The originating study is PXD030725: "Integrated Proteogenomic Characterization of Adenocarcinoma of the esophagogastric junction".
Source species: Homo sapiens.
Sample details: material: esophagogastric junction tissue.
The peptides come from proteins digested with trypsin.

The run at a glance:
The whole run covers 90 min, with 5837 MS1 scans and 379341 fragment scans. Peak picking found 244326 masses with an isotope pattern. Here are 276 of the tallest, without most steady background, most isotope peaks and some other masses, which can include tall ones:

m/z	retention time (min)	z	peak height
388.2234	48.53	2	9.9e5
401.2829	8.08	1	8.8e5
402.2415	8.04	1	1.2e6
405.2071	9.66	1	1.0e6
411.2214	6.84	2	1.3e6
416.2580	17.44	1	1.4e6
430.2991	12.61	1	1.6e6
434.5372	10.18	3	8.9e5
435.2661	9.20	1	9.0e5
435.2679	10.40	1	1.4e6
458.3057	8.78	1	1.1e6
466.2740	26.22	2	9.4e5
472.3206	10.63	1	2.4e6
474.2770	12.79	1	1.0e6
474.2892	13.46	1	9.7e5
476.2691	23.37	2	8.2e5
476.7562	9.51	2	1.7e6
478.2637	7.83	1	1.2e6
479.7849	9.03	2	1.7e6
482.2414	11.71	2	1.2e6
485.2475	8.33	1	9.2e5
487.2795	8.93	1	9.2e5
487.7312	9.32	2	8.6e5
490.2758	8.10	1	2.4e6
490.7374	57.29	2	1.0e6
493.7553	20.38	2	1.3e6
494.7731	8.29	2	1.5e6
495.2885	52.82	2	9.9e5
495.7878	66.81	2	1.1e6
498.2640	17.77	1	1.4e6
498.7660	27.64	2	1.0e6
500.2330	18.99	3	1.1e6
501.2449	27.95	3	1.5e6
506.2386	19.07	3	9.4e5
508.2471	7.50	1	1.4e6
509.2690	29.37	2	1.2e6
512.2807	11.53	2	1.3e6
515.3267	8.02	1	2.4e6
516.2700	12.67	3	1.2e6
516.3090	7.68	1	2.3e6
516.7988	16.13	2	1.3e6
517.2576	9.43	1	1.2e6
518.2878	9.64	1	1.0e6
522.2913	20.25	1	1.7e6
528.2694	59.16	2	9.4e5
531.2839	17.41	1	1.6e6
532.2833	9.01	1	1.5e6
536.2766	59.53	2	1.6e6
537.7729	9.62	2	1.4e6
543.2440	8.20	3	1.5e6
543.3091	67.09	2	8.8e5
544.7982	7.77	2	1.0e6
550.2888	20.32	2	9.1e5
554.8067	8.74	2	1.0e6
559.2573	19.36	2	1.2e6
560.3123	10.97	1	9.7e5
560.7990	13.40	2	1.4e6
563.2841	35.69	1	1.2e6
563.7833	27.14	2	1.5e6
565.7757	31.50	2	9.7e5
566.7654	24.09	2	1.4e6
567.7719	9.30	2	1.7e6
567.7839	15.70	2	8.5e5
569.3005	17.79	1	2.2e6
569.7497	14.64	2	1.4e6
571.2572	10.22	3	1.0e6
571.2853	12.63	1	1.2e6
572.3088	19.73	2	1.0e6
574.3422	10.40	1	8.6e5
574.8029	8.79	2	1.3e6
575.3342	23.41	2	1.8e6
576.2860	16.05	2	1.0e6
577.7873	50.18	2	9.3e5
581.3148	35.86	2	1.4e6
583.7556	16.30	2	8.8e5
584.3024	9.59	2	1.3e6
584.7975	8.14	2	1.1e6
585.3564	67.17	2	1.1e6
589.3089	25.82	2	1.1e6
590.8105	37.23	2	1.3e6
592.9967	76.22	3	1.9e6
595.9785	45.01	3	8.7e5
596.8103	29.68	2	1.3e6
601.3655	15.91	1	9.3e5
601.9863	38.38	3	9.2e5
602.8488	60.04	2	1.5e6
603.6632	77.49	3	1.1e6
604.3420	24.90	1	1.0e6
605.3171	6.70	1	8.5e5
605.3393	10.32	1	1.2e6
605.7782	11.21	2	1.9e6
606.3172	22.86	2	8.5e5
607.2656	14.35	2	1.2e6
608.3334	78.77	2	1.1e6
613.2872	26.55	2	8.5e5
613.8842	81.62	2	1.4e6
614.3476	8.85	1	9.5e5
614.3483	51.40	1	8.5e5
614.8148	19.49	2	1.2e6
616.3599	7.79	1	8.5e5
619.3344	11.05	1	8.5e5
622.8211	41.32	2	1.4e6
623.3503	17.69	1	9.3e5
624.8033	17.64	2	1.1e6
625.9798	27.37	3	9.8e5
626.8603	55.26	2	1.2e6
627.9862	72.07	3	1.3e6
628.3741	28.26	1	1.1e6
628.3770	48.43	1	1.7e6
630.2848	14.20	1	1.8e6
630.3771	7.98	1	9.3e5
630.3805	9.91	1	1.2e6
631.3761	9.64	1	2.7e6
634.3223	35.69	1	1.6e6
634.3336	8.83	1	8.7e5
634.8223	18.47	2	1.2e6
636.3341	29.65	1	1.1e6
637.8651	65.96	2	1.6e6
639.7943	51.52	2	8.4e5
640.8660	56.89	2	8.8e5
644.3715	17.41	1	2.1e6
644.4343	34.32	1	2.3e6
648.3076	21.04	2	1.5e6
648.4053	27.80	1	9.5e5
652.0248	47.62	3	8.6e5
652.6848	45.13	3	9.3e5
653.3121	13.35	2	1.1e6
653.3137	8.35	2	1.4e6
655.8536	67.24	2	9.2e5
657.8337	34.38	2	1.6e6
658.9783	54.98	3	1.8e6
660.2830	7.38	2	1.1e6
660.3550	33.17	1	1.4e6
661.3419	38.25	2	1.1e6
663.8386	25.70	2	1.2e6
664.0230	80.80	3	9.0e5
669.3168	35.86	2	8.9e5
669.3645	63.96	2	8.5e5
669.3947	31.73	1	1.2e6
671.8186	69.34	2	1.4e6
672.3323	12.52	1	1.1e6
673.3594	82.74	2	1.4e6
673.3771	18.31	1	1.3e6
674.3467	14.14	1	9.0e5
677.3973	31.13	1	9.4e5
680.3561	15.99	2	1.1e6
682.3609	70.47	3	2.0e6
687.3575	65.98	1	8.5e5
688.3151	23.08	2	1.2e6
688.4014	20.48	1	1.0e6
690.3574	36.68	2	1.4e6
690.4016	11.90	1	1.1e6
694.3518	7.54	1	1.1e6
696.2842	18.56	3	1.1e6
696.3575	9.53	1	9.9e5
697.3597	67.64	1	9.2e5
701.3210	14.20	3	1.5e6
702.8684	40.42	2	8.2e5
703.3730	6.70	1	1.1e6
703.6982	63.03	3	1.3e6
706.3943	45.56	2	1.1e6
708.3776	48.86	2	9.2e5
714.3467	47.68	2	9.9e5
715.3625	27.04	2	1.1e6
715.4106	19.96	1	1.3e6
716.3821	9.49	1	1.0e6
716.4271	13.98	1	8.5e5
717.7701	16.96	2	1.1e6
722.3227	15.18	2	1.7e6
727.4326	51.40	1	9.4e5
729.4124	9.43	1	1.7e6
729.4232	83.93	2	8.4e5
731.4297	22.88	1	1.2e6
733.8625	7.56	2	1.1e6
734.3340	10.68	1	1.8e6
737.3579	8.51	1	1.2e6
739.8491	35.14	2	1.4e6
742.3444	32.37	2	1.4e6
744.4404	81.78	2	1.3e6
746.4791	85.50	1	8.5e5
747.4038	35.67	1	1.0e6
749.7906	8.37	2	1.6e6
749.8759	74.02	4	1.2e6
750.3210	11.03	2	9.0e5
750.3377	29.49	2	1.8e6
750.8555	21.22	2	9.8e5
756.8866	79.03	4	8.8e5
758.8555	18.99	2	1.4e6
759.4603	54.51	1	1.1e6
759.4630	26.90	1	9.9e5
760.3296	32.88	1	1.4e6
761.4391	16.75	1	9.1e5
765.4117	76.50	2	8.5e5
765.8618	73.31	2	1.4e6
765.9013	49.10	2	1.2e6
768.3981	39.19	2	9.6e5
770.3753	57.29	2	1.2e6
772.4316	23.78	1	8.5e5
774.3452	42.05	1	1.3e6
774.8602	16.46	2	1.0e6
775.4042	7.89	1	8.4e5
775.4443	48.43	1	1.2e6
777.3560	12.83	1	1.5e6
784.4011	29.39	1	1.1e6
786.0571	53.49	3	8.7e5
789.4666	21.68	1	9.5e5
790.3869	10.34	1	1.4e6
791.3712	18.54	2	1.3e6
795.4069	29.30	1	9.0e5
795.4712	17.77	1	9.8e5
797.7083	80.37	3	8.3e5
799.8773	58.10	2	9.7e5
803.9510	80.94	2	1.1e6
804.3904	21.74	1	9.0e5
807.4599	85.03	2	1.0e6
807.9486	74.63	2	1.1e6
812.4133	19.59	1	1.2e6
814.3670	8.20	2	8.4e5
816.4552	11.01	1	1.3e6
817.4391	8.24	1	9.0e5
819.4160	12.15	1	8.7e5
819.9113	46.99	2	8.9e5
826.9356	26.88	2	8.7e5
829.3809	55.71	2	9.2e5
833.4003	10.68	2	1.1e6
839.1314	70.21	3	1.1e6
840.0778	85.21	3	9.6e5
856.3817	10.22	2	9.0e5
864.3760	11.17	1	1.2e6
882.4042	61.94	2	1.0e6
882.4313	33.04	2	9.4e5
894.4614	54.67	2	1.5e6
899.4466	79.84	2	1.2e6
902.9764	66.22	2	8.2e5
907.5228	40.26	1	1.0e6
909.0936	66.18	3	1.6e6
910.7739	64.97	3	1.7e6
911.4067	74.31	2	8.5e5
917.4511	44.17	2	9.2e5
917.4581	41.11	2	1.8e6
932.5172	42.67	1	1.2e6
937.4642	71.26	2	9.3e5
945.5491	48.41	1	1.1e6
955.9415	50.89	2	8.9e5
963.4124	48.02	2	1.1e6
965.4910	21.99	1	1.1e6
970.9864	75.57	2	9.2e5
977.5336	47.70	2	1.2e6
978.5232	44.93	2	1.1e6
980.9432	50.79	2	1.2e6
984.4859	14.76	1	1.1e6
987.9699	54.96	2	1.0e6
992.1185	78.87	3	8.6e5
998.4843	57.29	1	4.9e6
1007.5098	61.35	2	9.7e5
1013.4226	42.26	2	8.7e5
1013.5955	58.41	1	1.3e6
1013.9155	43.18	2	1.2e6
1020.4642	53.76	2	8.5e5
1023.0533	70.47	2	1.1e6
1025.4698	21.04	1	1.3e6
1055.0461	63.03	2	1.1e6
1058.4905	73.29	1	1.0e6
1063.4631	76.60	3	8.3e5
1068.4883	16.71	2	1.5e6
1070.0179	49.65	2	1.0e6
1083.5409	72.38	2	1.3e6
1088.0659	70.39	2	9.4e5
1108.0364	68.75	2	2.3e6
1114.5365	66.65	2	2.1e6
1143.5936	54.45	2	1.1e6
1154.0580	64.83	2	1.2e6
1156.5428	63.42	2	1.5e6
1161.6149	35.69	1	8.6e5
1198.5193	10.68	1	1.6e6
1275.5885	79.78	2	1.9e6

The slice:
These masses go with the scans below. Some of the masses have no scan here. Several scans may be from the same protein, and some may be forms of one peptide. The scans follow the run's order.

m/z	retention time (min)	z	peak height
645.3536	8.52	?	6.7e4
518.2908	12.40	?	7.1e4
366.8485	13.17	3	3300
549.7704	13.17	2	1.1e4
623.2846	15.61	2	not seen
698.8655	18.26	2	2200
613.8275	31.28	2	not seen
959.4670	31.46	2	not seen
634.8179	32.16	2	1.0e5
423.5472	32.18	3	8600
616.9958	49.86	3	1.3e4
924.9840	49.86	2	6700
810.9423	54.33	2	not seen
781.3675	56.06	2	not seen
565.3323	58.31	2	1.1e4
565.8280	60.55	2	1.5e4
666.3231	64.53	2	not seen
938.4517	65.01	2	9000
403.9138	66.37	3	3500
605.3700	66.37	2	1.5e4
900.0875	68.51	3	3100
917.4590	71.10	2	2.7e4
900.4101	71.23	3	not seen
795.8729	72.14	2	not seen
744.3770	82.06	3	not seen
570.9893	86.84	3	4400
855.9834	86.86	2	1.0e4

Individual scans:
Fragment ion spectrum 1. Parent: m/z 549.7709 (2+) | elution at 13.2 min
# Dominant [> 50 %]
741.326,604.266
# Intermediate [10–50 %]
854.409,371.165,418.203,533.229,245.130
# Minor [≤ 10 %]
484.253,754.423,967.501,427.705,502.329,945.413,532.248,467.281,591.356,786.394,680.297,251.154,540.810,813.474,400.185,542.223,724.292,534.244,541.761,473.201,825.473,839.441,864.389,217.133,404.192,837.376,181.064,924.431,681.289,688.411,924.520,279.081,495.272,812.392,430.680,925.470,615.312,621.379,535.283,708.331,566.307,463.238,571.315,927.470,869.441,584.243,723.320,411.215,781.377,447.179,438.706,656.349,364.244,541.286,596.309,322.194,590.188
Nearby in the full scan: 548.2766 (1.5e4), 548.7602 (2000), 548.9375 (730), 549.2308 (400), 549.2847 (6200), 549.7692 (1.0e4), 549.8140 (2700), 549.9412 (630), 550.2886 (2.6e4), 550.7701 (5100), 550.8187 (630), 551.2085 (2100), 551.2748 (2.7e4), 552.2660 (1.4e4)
Candidate peptides:
1. MLIHADQDR: near certain, 99%
From: Coatomer subunit beta (COPB1, P53618)
Interpreted peaks: 418.20 y(3)+ | 533.23 y(4)+ | 604.27 y(5)+ | 741.33 y(6)+ | 371.17 y(6)++ | 854.41 y(7)+ | 427.71 y(7)++ | 967.50 y(8)+ | 484.25 y(8)++ | 245.13 b(2)+ | 495.27 b(4)+ | 566.31 b(5)+ | 924.43 b(8)+ | 723.32 y(6)-H2O+ | 724.29 y(6)-NH3+ | 837.38 y(7)-NH3+ | 217.13 a(2)+ | 467.28 a(4)+

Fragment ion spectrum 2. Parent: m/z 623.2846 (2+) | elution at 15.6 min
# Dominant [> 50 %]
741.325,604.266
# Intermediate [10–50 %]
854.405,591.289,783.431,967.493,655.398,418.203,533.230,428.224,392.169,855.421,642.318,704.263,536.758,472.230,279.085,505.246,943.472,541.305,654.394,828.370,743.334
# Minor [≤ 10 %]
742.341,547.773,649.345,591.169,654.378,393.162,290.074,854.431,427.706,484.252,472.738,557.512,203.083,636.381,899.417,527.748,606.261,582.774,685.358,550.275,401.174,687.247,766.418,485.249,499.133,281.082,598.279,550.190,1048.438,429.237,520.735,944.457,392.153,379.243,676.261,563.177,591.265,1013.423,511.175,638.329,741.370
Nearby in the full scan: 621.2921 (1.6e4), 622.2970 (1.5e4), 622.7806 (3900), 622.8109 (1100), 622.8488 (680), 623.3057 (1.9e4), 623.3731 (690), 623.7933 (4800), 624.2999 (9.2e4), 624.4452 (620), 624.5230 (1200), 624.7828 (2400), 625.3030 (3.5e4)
Relative to scan 1, this peptide measures about 147.03 Da heavier. Shared peaks include scan 1's y(3)+, y(4)+, y(5)+, y(6)+, y(7)+, y(7)++, y(8)+ and y(8)++.
Candidate peptides:
1. M[+15.9949]MLIHADQDR: likely, 65%
2. MM[+15.9949]LIHADQDR: long shot, 30%
Same sequence; the site is what is uncertain.
From: Coatomer subunit beta (COPB1, P53618)
Interpreted peaks, taking the likeliest candidate: 418.20 y(3)+ | 533.23 y(4)+ | 604.27 y(5)+ | 741.33 y(6)+ | 854.41 y(7)+ | 427.71 y(7)++ | 967.49 y(8)+ | 484.25 y(8)++ | 279.09 b(2)+ | 392.17 b(3)+ | 505.25 b(4)+ | 642.32 b(5)+ | 828.37 b(7)+ | 401.17 y(3)-NH3+ | 649.35 b(6)-CH4SO+ | 591.29 precursor-CH4SO++

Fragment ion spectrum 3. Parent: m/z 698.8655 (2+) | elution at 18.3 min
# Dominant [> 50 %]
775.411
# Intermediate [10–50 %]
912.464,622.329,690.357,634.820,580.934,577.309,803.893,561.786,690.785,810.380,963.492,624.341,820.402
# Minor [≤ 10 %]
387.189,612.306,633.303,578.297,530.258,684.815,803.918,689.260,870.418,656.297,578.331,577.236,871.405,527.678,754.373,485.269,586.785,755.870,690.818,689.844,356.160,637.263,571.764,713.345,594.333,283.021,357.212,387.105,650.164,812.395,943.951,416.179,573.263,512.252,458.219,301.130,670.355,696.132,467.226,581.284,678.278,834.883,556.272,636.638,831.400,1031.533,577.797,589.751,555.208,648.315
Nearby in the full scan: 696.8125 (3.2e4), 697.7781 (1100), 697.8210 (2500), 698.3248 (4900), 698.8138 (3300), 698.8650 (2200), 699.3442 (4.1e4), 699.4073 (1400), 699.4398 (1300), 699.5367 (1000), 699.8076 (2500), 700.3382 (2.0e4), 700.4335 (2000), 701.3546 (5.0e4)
Candidate peptides:
1. KDLQHPNEFIR: near certain, 99%
From: Coatomer subunit beta (COPB1, P53618)
Interpreted peaks: 775.41 y(6)+ | 912.46 y(7)+ | 577.31 y(9)++ | 634.82 y(10)++ | 357.21 b(3)+ | 485.27 b(4)+ | 622.33 b(5)+ | 512.25 y(8)-NH3++ | 594.33 a(5)+ | 690.36 precursor-NH3++

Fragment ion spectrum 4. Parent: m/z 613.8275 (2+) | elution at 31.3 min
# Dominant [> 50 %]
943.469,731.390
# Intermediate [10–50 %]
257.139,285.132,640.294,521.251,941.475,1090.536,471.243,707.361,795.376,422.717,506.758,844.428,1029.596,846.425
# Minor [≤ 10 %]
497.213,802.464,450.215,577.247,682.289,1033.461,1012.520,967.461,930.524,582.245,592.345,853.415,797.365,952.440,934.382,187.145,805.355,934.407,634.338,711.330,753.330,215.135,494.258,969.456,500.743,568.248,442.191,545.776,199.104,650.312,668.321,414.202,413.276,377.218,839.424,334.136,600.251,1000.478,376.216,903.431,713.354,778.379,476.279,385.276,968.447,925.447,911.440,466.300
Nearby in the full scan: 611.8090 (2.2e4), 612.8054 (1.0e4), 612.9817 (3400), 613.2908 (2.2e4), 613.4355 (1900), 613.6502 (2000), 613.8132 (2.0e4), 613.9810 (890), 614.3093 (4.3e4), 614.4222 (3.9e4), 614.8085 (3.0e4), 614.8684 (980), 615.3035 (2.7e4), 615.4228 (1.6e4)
Candidate peptides:
1. TLAPHDFANIK: near certain, 99%
From: Coatomer subunit beta (COPB1, P53618)
Interpreted peaks: 592.35 y(5)+ | 707.36 y(6)+ | 844.43 y(7)+ | 422.72 y(7)++ | 941.48 y(8)+ | 471.24 y(8)++ | 1012.52 y(9)+ | 506.76 y(9)++ | 215.14 b(2)+ | 853.42 b(8)+ | 967.46 b(9)+ | 414.20 y(7)-NH3++ | 187.15 a(2)+

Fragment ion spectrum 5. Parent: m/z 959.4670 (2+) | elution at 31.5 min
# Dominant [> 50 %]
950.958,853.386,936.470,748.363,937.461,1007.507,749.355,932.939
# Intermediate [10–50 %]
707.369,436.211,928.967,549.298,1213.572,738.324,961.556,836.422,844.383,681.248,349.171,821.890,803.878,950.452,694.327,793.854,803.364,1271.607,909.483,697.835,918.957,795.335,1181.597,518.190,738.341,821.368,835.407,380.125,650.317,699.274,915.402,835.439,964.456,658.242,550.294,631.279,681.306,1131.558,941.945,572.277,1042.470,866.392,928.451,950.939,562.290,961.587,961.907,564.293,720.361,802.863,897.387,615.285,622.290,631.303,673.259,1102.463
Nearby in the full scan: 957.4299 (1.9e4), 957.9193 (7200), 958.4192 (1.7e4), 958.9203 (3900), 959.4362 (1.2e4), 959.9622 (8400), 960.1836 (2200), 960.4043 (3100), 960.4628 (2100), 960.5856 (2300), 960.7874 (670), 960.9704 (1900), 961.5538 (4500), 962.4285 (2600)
Candidate peptides:
1. LVTEM[+15.9949]GTYATQSALSSSR: near certain, 99%
From: Coatomer subunit beta (COPB1, P53618)
Interpreted peaks: 436.21 y(4)+ | 549.30 y(5)+ | 707.37 y(7)+ | 936.47 y(9)+ | 1007.51 y(10)+ | 1271.61 y(12)+ | 738.34 y(14)++ | 802.86 y(15)++ | 853.39 y(16)++ | 748.36 b(7)+ | 793.85 y(15)-H2O++ | 844.38 y(16)-H2O++ | 572.28 b(5)-H2O+ | 964.46 b(9)-H2O+ | 720.36 a(7)+ | 950.45 precursor-H2O++ | 950.96 precursor-NH3++ | 803.36 y(15)++ isotope

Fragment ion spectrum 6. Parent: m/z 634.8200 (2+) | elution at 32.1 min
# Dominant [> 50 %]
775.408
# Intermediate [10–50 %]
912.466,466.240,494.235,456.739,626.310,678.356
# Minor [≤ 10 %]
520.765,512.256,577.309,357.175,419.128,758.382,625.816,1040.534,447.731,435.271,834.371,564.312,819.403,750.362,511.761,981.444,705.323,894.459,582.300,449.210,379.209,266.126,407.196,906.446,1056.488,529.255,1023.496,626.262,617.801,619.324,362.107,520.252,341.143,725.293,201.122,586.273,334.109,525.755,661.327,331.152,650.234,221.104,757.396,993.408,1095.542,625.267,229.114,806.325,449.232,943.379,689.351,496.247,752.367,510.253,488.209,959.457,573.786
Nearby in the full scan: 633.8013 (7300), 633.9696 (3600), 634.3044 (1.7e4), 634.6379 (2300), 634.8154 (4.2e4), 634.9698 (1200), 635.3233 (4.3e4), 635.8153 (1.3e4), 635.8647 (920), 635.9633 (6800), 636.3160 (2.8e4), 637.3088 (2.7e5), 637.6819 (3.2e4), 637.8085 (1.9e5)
Relative to scan 3, this peptide measures about 128.09 Da lighter. Shared peaks include scan 3's y(6)+, y(7)+ and y(9)++. Shifted by that mass: that scan's b(3)+ to 229.11 (b(2)+ here), b(4)+ to 357.18 (b(3)+ here), b(5)+ to 494.24 (b(4)+ here).
Candidate peptides:
1. DLQHPNEFIR: near certain, 99%
From: Coatomer subunit beta (COPB1, P53618)
Interpreted peaks: 435.27 y(3)+ | 564.31 y(4)+ | 678.36 y(5)+ | 775.41 y(6)+ | 912.47 y(7)+ | 456.74 y(7)++ | 1040.53 y(8)+ | 520.77 y(8)++ | 577.31 y(9)++ | 229.11 b(2)+ | 357.18 b(3)+ | 494.24 b(4)+ | 705.32 b(6)+ | 834.37 b(7)+ | 981.44 b(8)+ | 661.33 y(5)-NH3+ | 757.40 y(6)-H2O+ | 758.38 y(6)-NH3+ | 894.46 y(7)-H2O+ | 447.73 y(7)-H2O++ | 1023.50 y(8)-NH3+ | 511.76 y(8)-H2O++ | 512.26 y(8)-NH3++ | 201.12 a(2)+ | 466.24 a(4)+ | 625.82 precursor-H2O++ | 626.31 precursor-NH3++ | 266.13 int QH | 341.14 int PNE | 379.21 int LQH | 488.21 int PNEF

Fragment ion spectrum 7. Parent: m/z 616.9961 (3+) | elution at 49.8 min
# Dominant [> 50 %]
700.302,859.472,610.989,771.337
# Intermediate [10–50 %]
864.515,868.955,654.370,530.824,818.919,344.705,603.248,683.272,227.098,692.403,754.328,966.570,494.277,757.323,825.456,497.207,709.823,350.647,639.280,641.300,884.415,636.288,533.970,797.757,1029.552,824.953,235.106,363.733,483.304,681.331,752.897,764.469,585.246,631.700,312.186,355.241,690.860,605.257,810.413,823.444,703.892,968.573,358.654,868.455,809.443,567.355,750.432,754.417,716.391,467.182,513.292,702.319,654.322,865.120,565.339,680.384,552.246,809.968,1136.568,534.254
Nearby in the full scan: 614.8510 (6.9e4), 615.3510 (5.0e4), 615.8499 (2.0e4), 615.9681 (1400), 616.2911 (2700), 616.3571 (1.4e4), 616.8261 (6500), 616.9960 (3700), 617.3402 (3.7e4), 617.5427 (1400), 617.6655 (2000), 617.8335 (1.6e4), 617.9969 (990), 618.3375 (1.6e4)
Candidate peptides:
1. LVEKPSPLTLAPHDFAN: near certain, 99%
From: Coatomer subunit beta (COPB1, P53618)
Interpreted peaks: 603.25 y(5)+ | 700.30 y(6)+ | 771.34 y(7)+ | 884.42 y(8)+ | 818.92 y(15)++ | 868.46 y(16)++ | 567.36 b(5)+ | 654.37 b(6)+ | 864.52 b(8)+ | 692.40 b(13)++ | 823.44 b(15)++ | 585.25 y(5)-H2O+ | 683.27 y(6)-NH3+ | 754.33 y(7)-NH3+ | 810.41 y(15)-NH3++ | 530.82 b(10)-H2O++ | 610.99 precursor-H2O+++

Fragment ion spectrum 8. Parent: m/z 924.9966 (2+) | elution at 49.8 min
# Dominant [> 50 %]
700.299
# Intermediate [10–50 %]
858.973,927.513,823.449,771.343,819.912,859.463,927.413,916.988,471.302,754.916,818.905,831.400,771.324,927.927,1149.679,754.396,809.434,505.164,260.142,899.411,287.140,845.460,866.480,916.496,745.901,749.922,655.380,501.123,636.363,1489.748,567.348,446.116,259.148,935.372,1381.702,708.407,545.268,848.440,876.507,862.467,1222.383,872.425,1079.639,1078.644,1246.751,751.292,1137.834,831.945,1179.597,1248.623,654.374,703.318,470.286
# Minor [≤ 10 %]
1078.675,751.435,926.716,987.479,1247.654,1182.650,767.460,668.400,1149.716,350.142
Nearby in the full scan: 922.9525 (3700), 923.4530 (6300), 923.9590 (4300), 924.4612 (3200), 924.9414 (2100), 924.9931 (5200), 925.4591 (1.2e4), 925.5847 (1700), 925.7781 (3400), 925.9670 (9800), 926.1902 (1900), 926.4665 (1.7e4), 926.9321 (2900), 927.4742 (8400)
Same neutral mass as scan 7, in a different charge state and at about the same time. Shared peaks include scan 7's b(5)+, b(6)+, b(15)++, y(6)+, y(7)+ and y(15)++.
Candidate peptides:
1. LVEKPSPLTLAPHDFAN: near certain, 99%
From: Coatomer subunit beta (COPB1, P53618)
Interpreted peaks: 700.30 y(6)+ | 771.34 y(7)+ | 754.40 y(14)++ | 818.91 y(15)++ | 567.35 b(5)+ | 654.37 b(6)+ | 751.44 b(7)+ | 1078.64 b(10)+ | 1149.68 b(11)+ | 1246.75 b(12)+ | 749.92 b(14)++ | 823.45 b(15)++ | 858.97 b(16)++ | 859.46 y(16)-H2O++ | 636.36 b(6)-H2O+ | 916.50 precursor-NH3++ | 350.14 int PHD | 1079.64 b(10)+ isotope

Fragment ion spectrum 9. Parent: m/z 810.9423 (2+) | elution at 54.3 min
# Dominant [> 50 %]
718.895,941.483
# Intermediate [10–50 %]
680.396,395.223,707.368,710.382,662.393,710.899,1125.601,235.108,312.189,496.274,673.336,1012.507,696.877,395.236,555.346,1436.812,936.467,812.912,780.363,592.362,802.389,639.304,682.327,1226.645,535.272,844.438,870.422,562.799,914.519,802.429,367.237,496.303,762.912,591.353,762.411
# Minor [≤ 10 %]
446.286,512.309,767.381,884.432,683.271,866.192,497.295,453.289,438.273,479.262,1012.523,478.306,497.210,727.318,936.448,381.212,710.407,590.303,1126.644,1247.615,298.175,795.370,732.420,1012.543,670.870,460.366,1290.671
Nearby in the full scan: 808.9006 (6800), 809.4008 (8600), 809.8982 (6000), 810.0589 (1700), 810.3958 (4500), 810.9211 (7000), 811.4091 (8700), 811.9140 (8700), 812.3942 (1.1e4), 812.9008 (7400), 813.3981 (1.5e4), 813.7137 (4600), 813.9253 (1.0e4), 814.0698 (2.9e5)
Against scan 4, this peptide measures about 394.23 Da heavier. Recurring here: that scan's y(6)+, y(7)+, y(8)+ and y(9)+.
Candidate peptides:
1. PSPLTLAPHDFANIK: near certain, 99%
From: Coatomer subunit beta (COPB1, P53618)
Interpreted peaks: 707.37 y(6)+ | 844.44 y(7)+ | 941.48 y(8)+ | 1012.52 y(9)+ | 1125.60 y(10)+ | 1226.65 y(11)+ | 718.90 y(13)++ | 762.41 y(14)++ | 395.22 b(4)+ | 496.27 b(5)+ | 680.40 b(7)+ | 914.52 b(9)+ | 710.38 y(13)-NH3++ | 591.35 b(6)-H2O+ | 662.39 b(7)-H2O+ | 802.43 precursor-NH3++ | 298.18 int SPL | 312.19 int PLT | 497.21 int PHDF | 762.91 y(14)++ isotope

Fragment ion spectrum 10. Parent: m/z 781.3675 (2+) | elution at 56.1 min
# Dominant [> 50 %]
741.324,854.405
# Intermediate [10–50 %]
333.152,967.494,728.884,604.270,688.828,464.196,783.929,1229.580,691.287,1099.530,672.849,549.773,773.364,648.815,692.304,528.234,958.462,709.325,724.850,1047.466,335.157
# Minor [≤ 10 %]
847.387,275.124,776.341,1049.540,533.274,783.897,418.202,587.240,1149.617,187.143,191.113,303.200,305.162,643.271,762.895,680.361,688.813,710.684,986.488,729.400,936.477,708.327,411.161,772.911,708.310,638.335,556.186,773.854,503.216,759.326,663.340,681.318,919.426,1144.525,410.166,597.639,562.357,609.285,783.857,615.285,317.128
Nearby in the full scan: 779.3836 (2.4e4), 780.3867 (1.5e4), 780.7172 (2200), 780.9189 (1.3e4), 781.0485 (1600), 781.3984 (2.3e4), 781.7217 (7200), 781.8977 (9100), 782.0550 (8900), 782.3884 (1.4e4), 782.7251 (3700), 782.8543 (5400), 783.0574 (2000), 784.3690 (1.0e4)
Against scan 1, the neutral mass is about 463.19 Da heavier. The peaks in common include scan 1's y(3)+, y(5)+, y(6)+, y(7)+ and y(8)+. Shifted by that mass: scan 1's b(2)+ to 708.33 (b(6)+ here), b(4)+ to 958.46 (b(8)+ here).
Candidate peptides:
1. NAFMMLIHADQDR: near certain, 99%
From: Coatomer subunit beta (COPB1, P53618)
Interpreted peaks: 418.20 y(3)+ | 604.27 y(5)+ | 741.32 y(6)+ | 854.41 y(7)+ | 967.49 y(8)+ | 549.77 y(9)++ | 1229.58 y(10)+ | 615.29 y(10)++ | 688.83 y(11)++ | 333.15 b(3)+ | 464.20 b(4)+ | 708.33 b(6)+ | 958.46 b(8)+ | 1144.53 b(10)+ | 587.24 y(5)-NH3+ | 691.29 b(6)-NH3+ | 305.16 a(3)+

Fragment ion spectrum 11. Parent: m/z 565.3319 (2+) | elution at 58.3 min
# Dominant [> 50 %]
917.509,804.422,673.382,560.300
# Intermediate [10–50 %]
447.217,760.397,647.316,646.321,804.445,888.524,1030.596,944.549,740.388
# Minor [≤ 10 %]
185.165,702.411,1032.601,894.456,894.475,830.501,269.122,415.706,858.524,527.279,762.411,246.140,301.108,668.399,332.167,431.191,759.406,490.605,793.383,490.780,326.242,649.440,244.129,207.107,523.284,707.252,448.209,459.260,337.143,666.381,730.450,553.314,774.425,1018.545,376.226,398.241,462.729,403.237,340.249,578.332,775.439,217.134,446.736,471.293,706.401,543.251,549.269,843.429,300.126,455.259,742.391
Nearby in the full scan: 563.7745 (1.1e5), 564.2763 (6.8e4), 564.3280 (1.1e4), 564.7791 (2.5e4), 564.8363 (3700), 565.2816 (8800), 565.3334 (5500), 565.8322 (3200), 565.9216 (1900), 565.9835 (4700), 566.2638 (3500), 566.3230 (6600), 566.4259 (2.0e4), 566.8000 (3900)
Candidate peptides:
1. VIIMILNGEK: near certain, 99%
From: Coatomer subunit beta (COPB1, P53618)
Interpreted peaks: 447.22 y(4)+ | 560.30 y(5)+ | 673.38 y(6)+ | 804.42 y(7)+ | 917.51 y(8)+ | 459.26 y(8)++ | 1030.60 y(9)+ | 326.24 b(3)+ | 185.17 a(2)+ | 398.24 int ILNG

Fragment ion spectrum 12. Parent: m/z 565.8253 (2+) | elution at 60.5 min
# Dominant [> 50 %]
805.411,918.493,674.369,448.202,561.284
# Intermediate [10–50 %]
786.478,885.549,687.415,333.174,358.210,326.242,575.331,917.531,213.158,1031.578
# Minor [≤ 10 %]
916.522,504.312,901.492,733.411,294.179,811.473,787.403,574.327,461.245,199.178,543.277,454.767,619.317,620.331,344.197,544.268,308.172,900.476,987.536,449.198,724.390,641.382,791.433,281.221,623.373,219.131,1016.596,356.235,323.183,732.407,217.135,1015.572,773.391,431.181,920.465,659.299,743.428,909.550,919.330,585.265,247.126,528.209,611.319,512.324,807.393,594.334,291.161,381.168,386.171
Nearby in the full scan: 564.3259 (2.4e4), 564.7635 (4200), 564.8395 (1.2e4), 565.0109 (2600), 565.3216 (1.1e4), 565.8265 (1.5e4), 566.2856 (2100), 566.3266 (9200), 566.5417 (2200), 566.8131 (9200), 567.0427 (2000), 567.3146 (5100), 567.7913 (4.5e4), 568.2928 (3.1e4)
Compared with scan 11, this peptide measures about 0.99 Da heavier. The peaks in common include scan 11's b(3)+. Shifted by that mass: that scan's y(4)+ to 448.20, y(5)+ to 561.28, y(6)+ to 674.37, y(7)+ to 805.41, y(8)+ to 918.49.
Candidate peptides:
1. VIIMILN[+0.9840]GEK: near certain, 99%
From: Coatomer subunit beta (COPB1, P53618)
Interpreted peaks: 333.17 y(3)+ | 448.20 y(4)+ | 561.28 y(5)+ | 674.37 y(6)+ | 805.41 y(7)+ | 918.49 y(8)+ | 1031.58 y(9)+ | 213.16 b(2)+ | 326.24 b(3)+ | 431.18 y(4)-NH3+ | 543.28 y(5)-H2O+ | 787.40 y(7)-H2O+ | 900.48 y(8)-H2O+

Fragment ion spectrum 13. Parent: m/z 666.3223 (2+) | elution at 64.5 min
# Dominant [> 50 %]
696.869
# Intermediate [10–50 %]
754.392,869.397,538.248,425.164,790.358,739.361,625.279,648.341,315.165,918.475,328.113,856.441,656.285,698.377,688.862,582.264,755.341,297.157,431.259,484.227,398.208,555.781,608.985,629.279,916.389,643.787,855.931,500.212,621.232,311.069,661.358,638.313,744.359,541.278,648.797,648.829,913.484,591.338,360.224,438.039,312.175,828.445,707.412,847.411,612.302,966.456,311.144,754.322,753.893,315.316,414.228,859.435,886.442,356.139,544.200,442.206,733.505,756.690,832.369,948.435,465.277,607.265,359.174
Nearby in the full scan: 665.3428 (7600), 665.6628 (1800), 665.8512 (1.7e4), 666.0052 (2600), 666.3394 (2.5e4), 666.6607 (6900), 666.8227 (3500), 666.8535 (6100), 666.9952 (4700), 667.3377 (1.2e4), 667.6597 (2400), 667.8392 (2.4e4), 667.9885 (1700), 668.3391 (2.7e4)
Candidate peptides:
1. NVTVQPDDPISF: likely, 80%
From: Coatomer subunit beta (COPB1, P53618), if the peptide is right
Interpreted peaks: 790.36 y(7)+ | 315.17 b(3)+ | 869.40 b(8)+ | 966.46 b(9)+ | 297.16 b(3)-H2O+ | 948.44 b(9)-H2O+

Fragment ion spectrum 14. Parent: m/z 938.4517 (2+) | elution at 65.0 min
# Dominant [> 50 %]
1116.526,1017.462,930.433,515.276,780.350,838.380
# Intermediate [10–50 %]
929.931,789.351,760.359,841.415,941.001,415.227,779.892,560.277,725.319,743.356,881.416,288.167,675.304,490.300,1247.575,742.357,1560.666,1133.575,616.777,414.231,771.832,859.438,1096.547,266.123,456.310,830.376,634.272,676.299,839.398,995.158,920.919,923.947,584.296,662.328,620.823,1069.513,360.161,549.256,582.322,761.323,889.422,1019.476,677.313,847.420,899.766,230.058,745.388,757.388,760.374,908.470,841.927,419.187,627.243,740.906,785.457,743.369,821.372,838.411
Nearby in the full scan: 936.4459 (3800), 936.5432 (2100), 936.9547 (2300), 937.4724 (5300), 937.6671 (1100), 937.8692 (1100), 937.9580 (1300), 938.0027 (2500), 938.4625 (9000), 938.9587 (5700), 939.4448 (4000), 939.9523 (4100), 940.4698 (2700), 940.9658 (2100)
Candidate peptides:
1. VTVNTNMVDLNDYLQH: near certain, 99%
From: Coatomer subunit beta (COPB1, P53618)
Interpreted peaks: 560.28 y(4)+ | 675.30 y(5)+ | 789.35 y(6)+ | 1017.46 y(8)+ | 1116.53 y(9)+ | 1247.58 y(10)+ | 838.38 y(14)++ | 414.23 b(4)+ | 515.28 b(5)+ | 760.36 b(7)+ | 859.44 b(8)+ | 266.12 y(2)-H2O+ | 780.35 y(13)-NH3++ | 742.36 b(7)-H2O+ | 841.42 b(8)-H2O+ | 1069.51 b(10)-H2O+ | 929.93 precursor-NH3++ | 930.43 precursor-NH3++ isotope

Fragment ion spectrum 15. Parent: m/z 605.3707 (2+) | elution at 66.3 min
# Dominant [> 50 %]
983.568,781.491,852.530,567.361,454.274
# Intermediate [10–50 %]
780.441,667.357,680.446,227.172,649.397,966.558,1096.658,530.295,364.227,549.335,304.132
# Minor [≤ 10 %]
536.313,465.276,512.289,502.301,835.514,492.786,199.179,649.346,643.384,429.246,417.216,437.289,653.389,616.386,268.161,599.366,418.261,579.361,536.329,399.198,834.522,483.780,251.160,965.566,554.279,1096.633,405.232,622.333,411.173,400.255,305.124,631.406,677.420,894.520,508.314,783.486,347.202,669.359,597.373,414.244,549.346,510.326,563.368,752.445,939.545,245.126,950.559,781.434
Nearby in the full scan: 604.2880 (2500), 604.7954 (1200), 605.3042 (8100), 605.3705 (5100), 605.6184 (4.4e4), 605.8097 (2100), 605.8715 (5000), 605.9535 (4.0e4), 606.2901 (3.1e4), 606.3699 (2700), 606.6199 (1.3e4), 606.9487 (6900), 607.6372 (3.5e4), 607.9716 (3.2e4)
Candidate peptides:
1. LLMATILHLGK: near certain, 99%
From: Coatomer subunit beta (COPB1, P53618)
Interpreted peaks: 454.27 y(4)+ | 567.36 y(5)+ | 680.45 y(6)+ | 781.49 y(7)+ | 852.53 y(8)+ | 983.57 y(9)+ | 1096.66 y(10)+ | 227.17 b(2)+ | 429.25 b(4)+ | 530.30 b(5)+ | 643.38 b(6)+ | 834.52 y(8)-H2O+ | 835.51 y(8)-NH3+ | 418.26 y(8)-NH3++ | 965.57 y(9)-H2O+ | 966.56 y(9)-NH3+ | 483.78 y(9)-NH3++ | 512.29 b(5)-H2O+ | 199.18 a(2)+ | 502.30 a(5)+ | 304.13 int MAT | 417.22 int LMAT

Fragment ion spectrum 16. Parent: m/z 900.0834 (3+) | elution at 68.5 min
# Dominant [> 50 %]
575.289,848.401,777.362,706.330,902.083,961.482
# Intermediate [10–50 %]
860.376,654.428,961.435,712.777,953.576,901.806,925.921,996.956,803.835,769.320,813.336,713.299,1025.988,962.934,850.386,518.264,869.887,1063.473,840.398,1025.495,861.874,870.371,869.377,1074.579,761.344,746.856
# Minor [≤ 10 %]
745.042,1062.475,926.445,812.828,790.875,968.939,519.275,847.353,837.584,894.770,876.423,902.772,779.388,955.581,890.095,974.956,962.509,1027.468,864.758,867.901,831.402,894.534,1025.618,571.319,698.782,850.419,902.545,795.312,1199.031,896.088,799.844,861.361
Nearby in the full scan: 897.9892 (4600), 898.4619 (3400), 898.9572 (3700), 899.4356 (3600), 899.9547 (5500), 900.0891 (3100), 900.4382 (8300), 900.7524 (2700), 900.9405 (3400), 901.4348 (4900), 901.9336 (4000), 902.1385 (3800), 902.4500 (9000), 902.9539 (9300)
Candidate peptides:
1. NEMNC[+57.0215]KEDQFQLSLLAAMGNTQR: very likely, 90%
From: Coatomer subunit beta (COPB1, P53618)
Interpreted peaks: 518.26 y(4)+ | 575.29 y(5)+ | 706.33 y(6)+ | 777.36 y(7)+ | 848.40 y(8)+ | 961.48 y(9)+ | 1074.58 y(10)+ | 712.78 b(11)++ | 769.32 b(12)++ | 812.83 b(13)++ | 869.38 b(14)++ | 925.92 b(15)++ | 961.44 b(16)++ | 996.96 b(17)++ | 1062.48 b(18)++ | 803.84 b(13)-H2O++ | 860.38 b(14)-H2O++

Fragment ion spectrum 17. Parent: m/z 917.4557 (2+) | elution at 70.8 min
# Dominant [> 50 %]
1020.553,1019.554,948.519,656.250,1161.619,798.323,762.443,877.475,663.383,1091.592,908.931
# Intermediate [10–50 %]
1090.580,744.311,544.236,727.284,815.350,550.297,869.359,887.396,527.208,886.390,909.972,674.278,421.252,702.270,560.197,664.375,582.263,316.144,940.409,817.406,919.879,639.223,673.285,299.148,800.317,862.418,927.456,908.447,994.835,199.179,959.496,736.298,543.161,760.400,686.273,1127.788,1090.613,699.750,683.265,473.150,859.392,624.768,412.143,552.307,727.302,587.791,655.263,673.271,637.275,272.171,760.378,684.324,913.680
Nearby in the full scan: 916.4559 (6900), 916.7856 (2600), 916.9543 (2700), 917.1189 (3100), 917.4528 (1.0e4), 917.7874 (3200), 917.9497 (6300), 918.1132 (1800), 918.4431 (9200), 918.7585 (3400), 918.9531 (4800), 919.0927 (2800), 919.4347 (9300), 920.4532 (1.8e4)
Candidate peptides:
1. LSDNNEAAAADVLEFVR: near certain, 99%
From: Coatomer subunit beta (COPB1, P53618)
Interpreted peaks: 421.25 y(3)+ | 550.30 y(4)+ | 663.38 y(5)+ | 762.44 y(6)+ | 877.48 y(7)+ | 948.52 y(8)+ | 1019.55 y(9)+ | 1090.58 y(10)+ | 1161.62 y(11)+ | 817.41 y(15)++ | 544.24 b(5)+ | 673.29 b(6)+ | 744.31 b(7)+ | 815.35 b(8)+ | 886.39 b(9)+ | 527.21 b(5)-NH3+ | 655.26 b(6)-H2O+ | 656.25 b(6)-NH3+ | 727.28 b(7)-NH3+ | 798.32 b(8)-NH3+ | 869.36 b(9)-NH3+ | 940.41 b(10)-NH3+ | 908.45 precursor-H2O++ | 908.93 precursor-NH3++ | 1020.55 y(9)+ isotope | 1091.59 y(10)+ isotope

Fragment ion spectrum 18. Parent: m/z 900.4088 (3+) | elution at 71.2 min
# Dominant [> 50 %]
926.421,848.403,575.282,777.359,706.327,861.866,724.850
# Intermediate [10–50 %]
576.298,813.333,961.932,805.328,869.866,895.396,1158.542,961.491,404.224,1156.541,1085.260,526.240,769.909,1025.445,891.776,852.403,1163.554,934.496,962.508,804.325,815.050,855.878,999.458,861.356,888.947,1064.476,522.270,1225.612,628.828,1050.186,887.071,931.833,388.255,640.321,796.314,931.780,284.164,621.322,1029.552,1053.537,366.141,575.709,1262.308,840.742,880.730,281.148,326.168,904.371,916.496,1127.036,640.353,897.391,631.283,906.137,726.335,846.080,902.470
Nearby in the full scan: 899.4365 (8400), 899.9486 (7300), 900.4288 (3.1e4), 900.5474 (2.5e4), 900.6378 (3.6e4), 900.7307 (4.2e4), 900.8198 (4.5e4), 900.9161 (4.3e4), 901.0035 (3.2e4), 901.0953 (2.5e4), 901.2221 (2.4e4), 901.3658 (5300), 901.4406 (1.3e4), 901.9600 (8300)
Candidate peptides:
1. N[+0.9840]EMNC[+57.0215]KEDQFQLSLLAAMGNTQR: toss-up, 45%
2. NEMN[+0.9840]C[+57.0215]KEDQFQLSLLAAMGNTQR: long shot, 30%
3. NEMNC[+57.0215]KEDQ[+0.9840]FQLSLLAAMGNTQR: long shot, 5%
Same sequence; the site is what is uncertain.
From: Coatomer subunit beta (COPB1, P53618)
Interpreted peaks, taking the likeliest candidate: 404.22 y(3)+ | 575.28 y(5)+ | 706.33 y(6)+ | 777.36 y(7)+ | 848.40 y(8)+ | 961.49 y(9)+ | 575.71 b(9)++ | 813.33 b(13)++ | 869.87 b(14)++ | 926.42 b(15)++ | 961.93 b(16)++ | 804.33 b(13)-H2O++ | 861.36 b(14)-NH3++

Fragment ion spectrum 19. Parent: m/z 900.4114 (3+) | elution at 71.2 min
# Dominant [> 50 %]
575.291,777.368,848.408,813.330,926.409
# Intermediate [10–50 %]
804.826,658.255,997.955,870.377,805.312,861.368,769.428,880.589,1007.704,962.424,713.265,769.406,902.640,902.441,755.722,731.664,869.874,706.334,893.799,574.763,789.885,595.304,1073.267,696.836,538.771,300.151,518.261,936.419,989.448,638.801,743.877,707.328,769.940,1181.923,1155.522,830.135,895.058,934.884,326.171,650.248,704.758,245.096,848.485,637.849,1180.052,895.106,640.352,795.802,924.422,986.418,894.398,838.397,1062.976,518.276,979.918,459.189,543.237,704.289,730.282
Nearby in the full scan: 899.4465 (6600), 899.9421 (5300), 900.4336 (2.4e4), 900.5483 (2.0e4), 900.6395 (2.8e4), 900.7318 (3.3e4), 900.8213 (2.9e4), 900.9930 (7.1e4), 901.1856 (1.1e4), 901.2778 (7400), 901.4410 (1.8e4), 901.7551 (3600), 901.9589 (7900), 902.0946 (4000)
Compared with scan 16, the neutral mass is about 0.98 Da heavier. Shared peaks include scan 16's y(4)+, y(5)+, y(6)+, y(7)+ and y(8)+. Shifted by that mass, divided by the ion's charge: scan 16's b(11)++ to 713.27, b(13)++ to 813.33, b(14)++ to 869.87, b(15)++ to 926.41, b(18)++ to 1062.98.
Candidate peptides:
1. N[+0.9840]EMNC[+57.0215]KEDQFQLSLLAAMGNTQR: toss-up, 50%
2. NEMN[+0.9840]C[+57.0215]KEDQFQLSLLAAMGNTQR: long shot, 20%
3. NEMNC[+57.0215]KEDQFQ[+0.9840]LSLLAAMGNTQR: long shot, 10%
4. NEMNC[+57.0215]KEDQ[+0.9840]FQLSLLAAMGNTQR: long shot, 5%
Same sequence; the site is what is uncertain.
From: Coatomer subunit beta (COPB1, P53618)
Interpreted peaks, taking the likeliest candidate: 518.26 y(4)+ | 575.29 y(5)+ | 706.33 y(6)+ | 777.37 y(7)+ | 848.41 y(8)+ | 637.85 y(12)++ | 713.27 b(11)++ | 813.33 b(13)++ | 869.87 b(14)++ | 926.41 b(15)++ | 1062.98 b(18)++ | 704.76 b(11)-NH3++ | 804.83 b(13)-NH3++ | 861.37 b(14)-NH3++ | 894.40 precursor-H2O+++ | 870.38 b(14)++ isotope

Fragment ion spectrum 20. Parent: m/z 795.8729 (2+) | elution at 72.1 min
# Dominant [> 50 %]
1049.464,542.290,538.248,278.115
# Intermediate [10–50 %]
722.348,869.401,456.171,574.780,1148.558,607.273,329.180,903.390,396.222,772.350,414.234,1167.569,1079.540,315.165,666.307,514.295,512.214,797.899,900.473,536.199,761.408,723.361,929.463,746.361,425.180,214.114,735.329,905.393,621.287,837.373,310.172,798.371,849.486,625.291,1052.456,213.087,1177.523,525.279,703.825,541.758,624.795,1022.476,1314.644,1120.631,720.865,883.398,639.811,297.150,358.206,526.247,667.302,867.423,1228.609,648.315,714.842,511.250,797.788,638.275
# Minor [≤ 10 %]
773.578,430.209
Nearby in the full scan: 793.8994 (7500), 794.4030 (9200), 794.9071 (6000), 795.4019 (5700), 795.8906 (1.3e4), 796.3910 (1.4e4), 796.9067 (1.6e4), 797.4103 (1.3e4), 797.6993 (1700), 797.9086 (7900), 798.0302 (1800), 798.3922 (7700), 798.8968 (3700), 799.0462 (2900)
Candidate peptides:
1. NVTVQPDDPISFMQ: near certain, 99%
From: Coatomer subunit beta (COPB1, P53618)
Interpreted peaks: 278.12 y(2)+ | 425.18 y(3)+ | 512.21 y(4)+ | 625.29 y(5)+ | 722.35 y(6)+ | 837.37 y(7)+ | 1049.46 y(9)+ | 1177.52 y(10)+ | 214.11 b(2)+ | 315.17 b(3)+ | 414.23 b(4)+ | 542.29 b(5)+ | 869.40 b(8)+ | 1079.54 b(10)+ | 297.15 b(3)-H2O+ | 396.22 b(4)-H2O+ | 1148.56 b(11)-H2O+ | 514.30 a(5)+ | 213.09 int PD | 329.18 int TVQ | 456.17 int QPDD | 538.25 int PDDPI

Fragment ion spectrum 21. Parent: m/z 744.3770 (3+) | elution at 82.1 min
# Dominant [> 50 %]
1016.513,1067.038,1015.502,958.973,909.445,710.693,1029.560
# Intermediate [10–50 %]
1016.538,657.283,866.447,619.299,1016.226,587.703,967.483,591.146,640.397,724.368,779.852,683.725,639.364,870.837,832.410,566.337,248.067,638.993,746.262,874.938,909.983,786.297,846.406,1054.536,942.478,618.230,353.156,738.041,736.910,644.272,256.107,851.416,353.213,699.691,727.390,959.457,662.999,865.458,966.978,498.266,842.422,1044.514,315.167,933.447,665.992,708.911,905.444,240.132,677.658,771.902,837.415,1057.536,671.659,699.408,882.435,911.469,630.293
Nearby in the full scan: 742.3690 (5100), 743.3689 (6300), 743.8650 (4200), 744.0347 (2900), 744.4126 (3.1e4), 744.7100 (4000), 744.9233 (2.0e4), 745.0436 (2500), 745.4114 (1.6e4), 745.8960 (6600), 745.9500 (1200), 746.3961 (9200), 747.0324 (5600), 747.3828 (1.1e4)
Candidate peptides:
1. VTVNTNMVDLN[+0.9840]DYLQHILK: long shot, 25%
2. VTVNTN[+0.9840]MVDLNDYLQHILK: long shot, 15%
Same sequence; the site is what is uncertain.
From: Coatomer subunit beta (COPB1, P53618), if the peptide is right
Interpreted peaks, taking the likeliest candidate: 1029.56 y(8)+ | 909.45 y(15)++ | 727.39 y(12)-H2O++ | 1057.54 y(18)-H2O++ | 842.42 b(8)-NH3+

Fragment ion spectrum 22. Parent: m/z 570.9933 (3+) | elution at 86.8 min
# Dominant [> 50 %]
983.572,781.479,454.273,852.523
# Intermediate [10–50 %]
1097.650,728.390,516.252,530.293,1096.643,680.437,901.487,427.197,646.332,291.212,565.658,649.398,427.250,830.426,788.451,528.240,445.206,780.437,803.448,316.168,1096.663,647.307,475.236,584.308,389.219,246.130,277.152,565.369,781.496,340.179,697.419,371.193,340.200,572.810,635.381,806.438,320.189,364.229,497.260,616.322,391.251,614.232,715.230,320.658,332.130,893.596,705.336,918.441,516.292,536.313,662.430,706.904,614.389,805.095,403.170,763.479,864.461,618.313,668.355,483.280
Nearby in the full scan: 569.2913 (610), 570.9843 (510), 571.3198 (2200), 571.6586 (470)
Compared with scan 15, this peptide measures about 501.23 Da heavier. The peaks in common include scan 15's y(4)+, y(6)+, y(7)+, y(8)+, y(9)+ and y(10)+. Shifted by that mass: that scan's b(2)+ to 728.39 (b(7)+ here).
Candidate peptides:
1. VAEAMLLMATILHLGK: near certain, 99%
From: Coatomer subunit beta (COPB1, P53618)
Interpreted peaks: 454.27 y(4)+ | 680.44 y(6)+ | 781.50 y(7)+ | 391.25 y(7)++ | 852.52 y(8)+ | 983.57 y(9)+ | 1096.66 y(10)+ | 806.44 y(15)++ | 371.19 b(4)+ | 728.39 b(7)+ | 763.48 y(7)-H2O+ | 483.28 y(9)-H2O++ | 697.42 y(13)-H2O++ | 316.17 int AML | 445.21 int EAML

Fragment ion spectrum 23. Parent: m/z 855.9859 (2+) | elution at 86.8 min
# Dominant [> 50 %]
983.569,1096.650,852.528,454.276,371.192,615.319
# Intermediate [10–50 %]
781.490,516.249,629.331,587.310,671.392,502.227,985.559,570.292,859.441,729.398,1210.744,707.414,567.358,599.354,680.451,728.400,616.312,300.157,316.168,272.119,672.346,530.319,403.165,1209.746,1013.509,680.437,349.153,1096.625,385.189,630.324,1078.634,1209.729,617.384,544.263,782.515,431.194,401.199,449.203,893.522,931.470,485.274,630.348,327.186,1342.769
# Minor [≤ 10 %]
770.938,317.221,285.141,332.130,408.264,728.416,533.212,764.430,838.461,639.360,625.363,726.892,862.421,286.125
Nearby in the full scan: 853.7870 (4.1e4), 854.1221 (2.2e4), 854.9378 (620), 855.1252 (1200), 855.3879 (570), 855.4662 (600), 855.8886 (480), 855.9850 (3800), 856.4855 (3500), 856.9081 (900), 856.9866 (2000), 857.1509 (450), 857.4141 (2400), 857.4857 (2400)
The same neutral mass as scan 22, at another charge and at about the same time. Shared peaks include scan 22's b(4)+, b(7)+, y(4)+, y(6)+, y(7)+, y(8)+, y(9)+ and y(10)+.
Candidate peptides:
1. VAEAMLLMATILHLGK: near certain, 99%
From: Coatomer subunit beta (COPB1, P53618)
Interpreted peaks: 317.22 y(3)+ | 454.28 y(4)+ | 567.36 y(5)+ | 680.45 y(6)+ | 781.49 y(7)+ | 852.53 y(8)+ | 983.57 y(9)+ | 1096.65 y(10)+ | 1209.75 y(11)+ | 770.94 y(14)++ | 300.16 b(3)+ | 371.19 b(4)+ | 502.23 b(5)+ | 615.32 b(6)+ | 728.40 b(7)+ | 859.44 b(8)+ | 1078.63 y(10)-H2O+ | 1013.51 b(10)-H2O+ | 316.17 int AML | 332.13 int EAM | 403.17 int AEAM

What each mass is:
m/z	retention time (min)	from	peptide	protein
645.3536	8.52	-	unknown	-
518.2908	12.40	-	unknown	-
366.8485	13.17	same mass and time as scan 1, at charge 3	MLIHADQDR	COPB1
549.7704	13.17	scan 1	MLIHADQDR	COPB1
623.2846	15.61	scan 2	M[+15.9949]MLIHADQDR (site uncertain)	COPB1
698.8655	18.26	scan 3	KDLQHPNEFIR	COPB1
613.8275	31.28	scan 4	TLAPHDFANIK	COPB1
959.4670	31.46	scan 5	LVTEM[+15.9949]GTYATQSALSSSR	COPB1
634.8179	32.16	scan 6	DLQHPNEFIR	COPB1
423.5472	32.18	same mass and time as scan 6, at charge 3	DLQHPNEFIR	COPB1
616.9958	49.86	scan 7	LVEKPSPLTLAPHDFAN	COPB1
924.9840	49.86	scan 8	LVEKPSPLTLAPHDFAN	COPB1
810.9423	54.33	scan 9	PSPLTLAPHDFANIK	COPB1
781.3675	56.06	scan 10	NAFMMLIHADQDR	COPB1
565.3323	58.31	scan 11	VIIMILNGEK	COPB1
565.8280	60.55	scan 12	VIIMILN[+0.9840]GEK	COPB1
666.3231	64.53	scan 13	NVTVQPDDPISF (uncertain)	COPB1, if the peptide is right
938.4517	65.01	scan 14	VTVNTNMVDLNDYLQH	COPB1
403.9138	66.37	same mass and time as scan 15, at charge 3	LLMATILHLGK	COPB1
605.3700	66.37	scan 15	LLMATILHLGK	COPB1
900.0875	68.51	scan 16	NEMNC[+57.0215]KEDQFQLSLLAAMGNTQR	COPB1
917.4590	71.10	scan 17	LSDNNEAAAADVLEFVR	COPB1
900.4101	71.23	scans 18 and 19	N[+0.9840]EMNC[+57.0215]KEDQFQLSLLAAMGNTQR (site uncertain)	COPB1
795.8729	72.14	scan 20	NVTVQPDDPISFMQ	COPB1
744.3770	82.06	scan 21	VTVNTNMVDLN[+0.9840]DYLQHILK (only a guess)	COPB1, if the peptide is right
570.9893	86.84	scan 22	VAEAMLLMATILHLGK	COPB1
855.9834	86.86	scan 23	VAEAMLLMATILHLGK	COPB1

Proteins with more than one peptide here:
- Scans 1, 2, 3, 4, 5, 6, 7, 8, 9, 10, 11, 12, 14, 15, 16, 17, 18, 19, 20, 22 and 23: 16 peptides of Coatomer subunit beta (COPB1, P53618). These scans cover residues 45-54, 107-117, 192-204, 409-425, 514-531, 582-597, 662-675, 680-702, 768-786 and 853-868 of its 953 residues. Scans 13 and 21 may belong here too.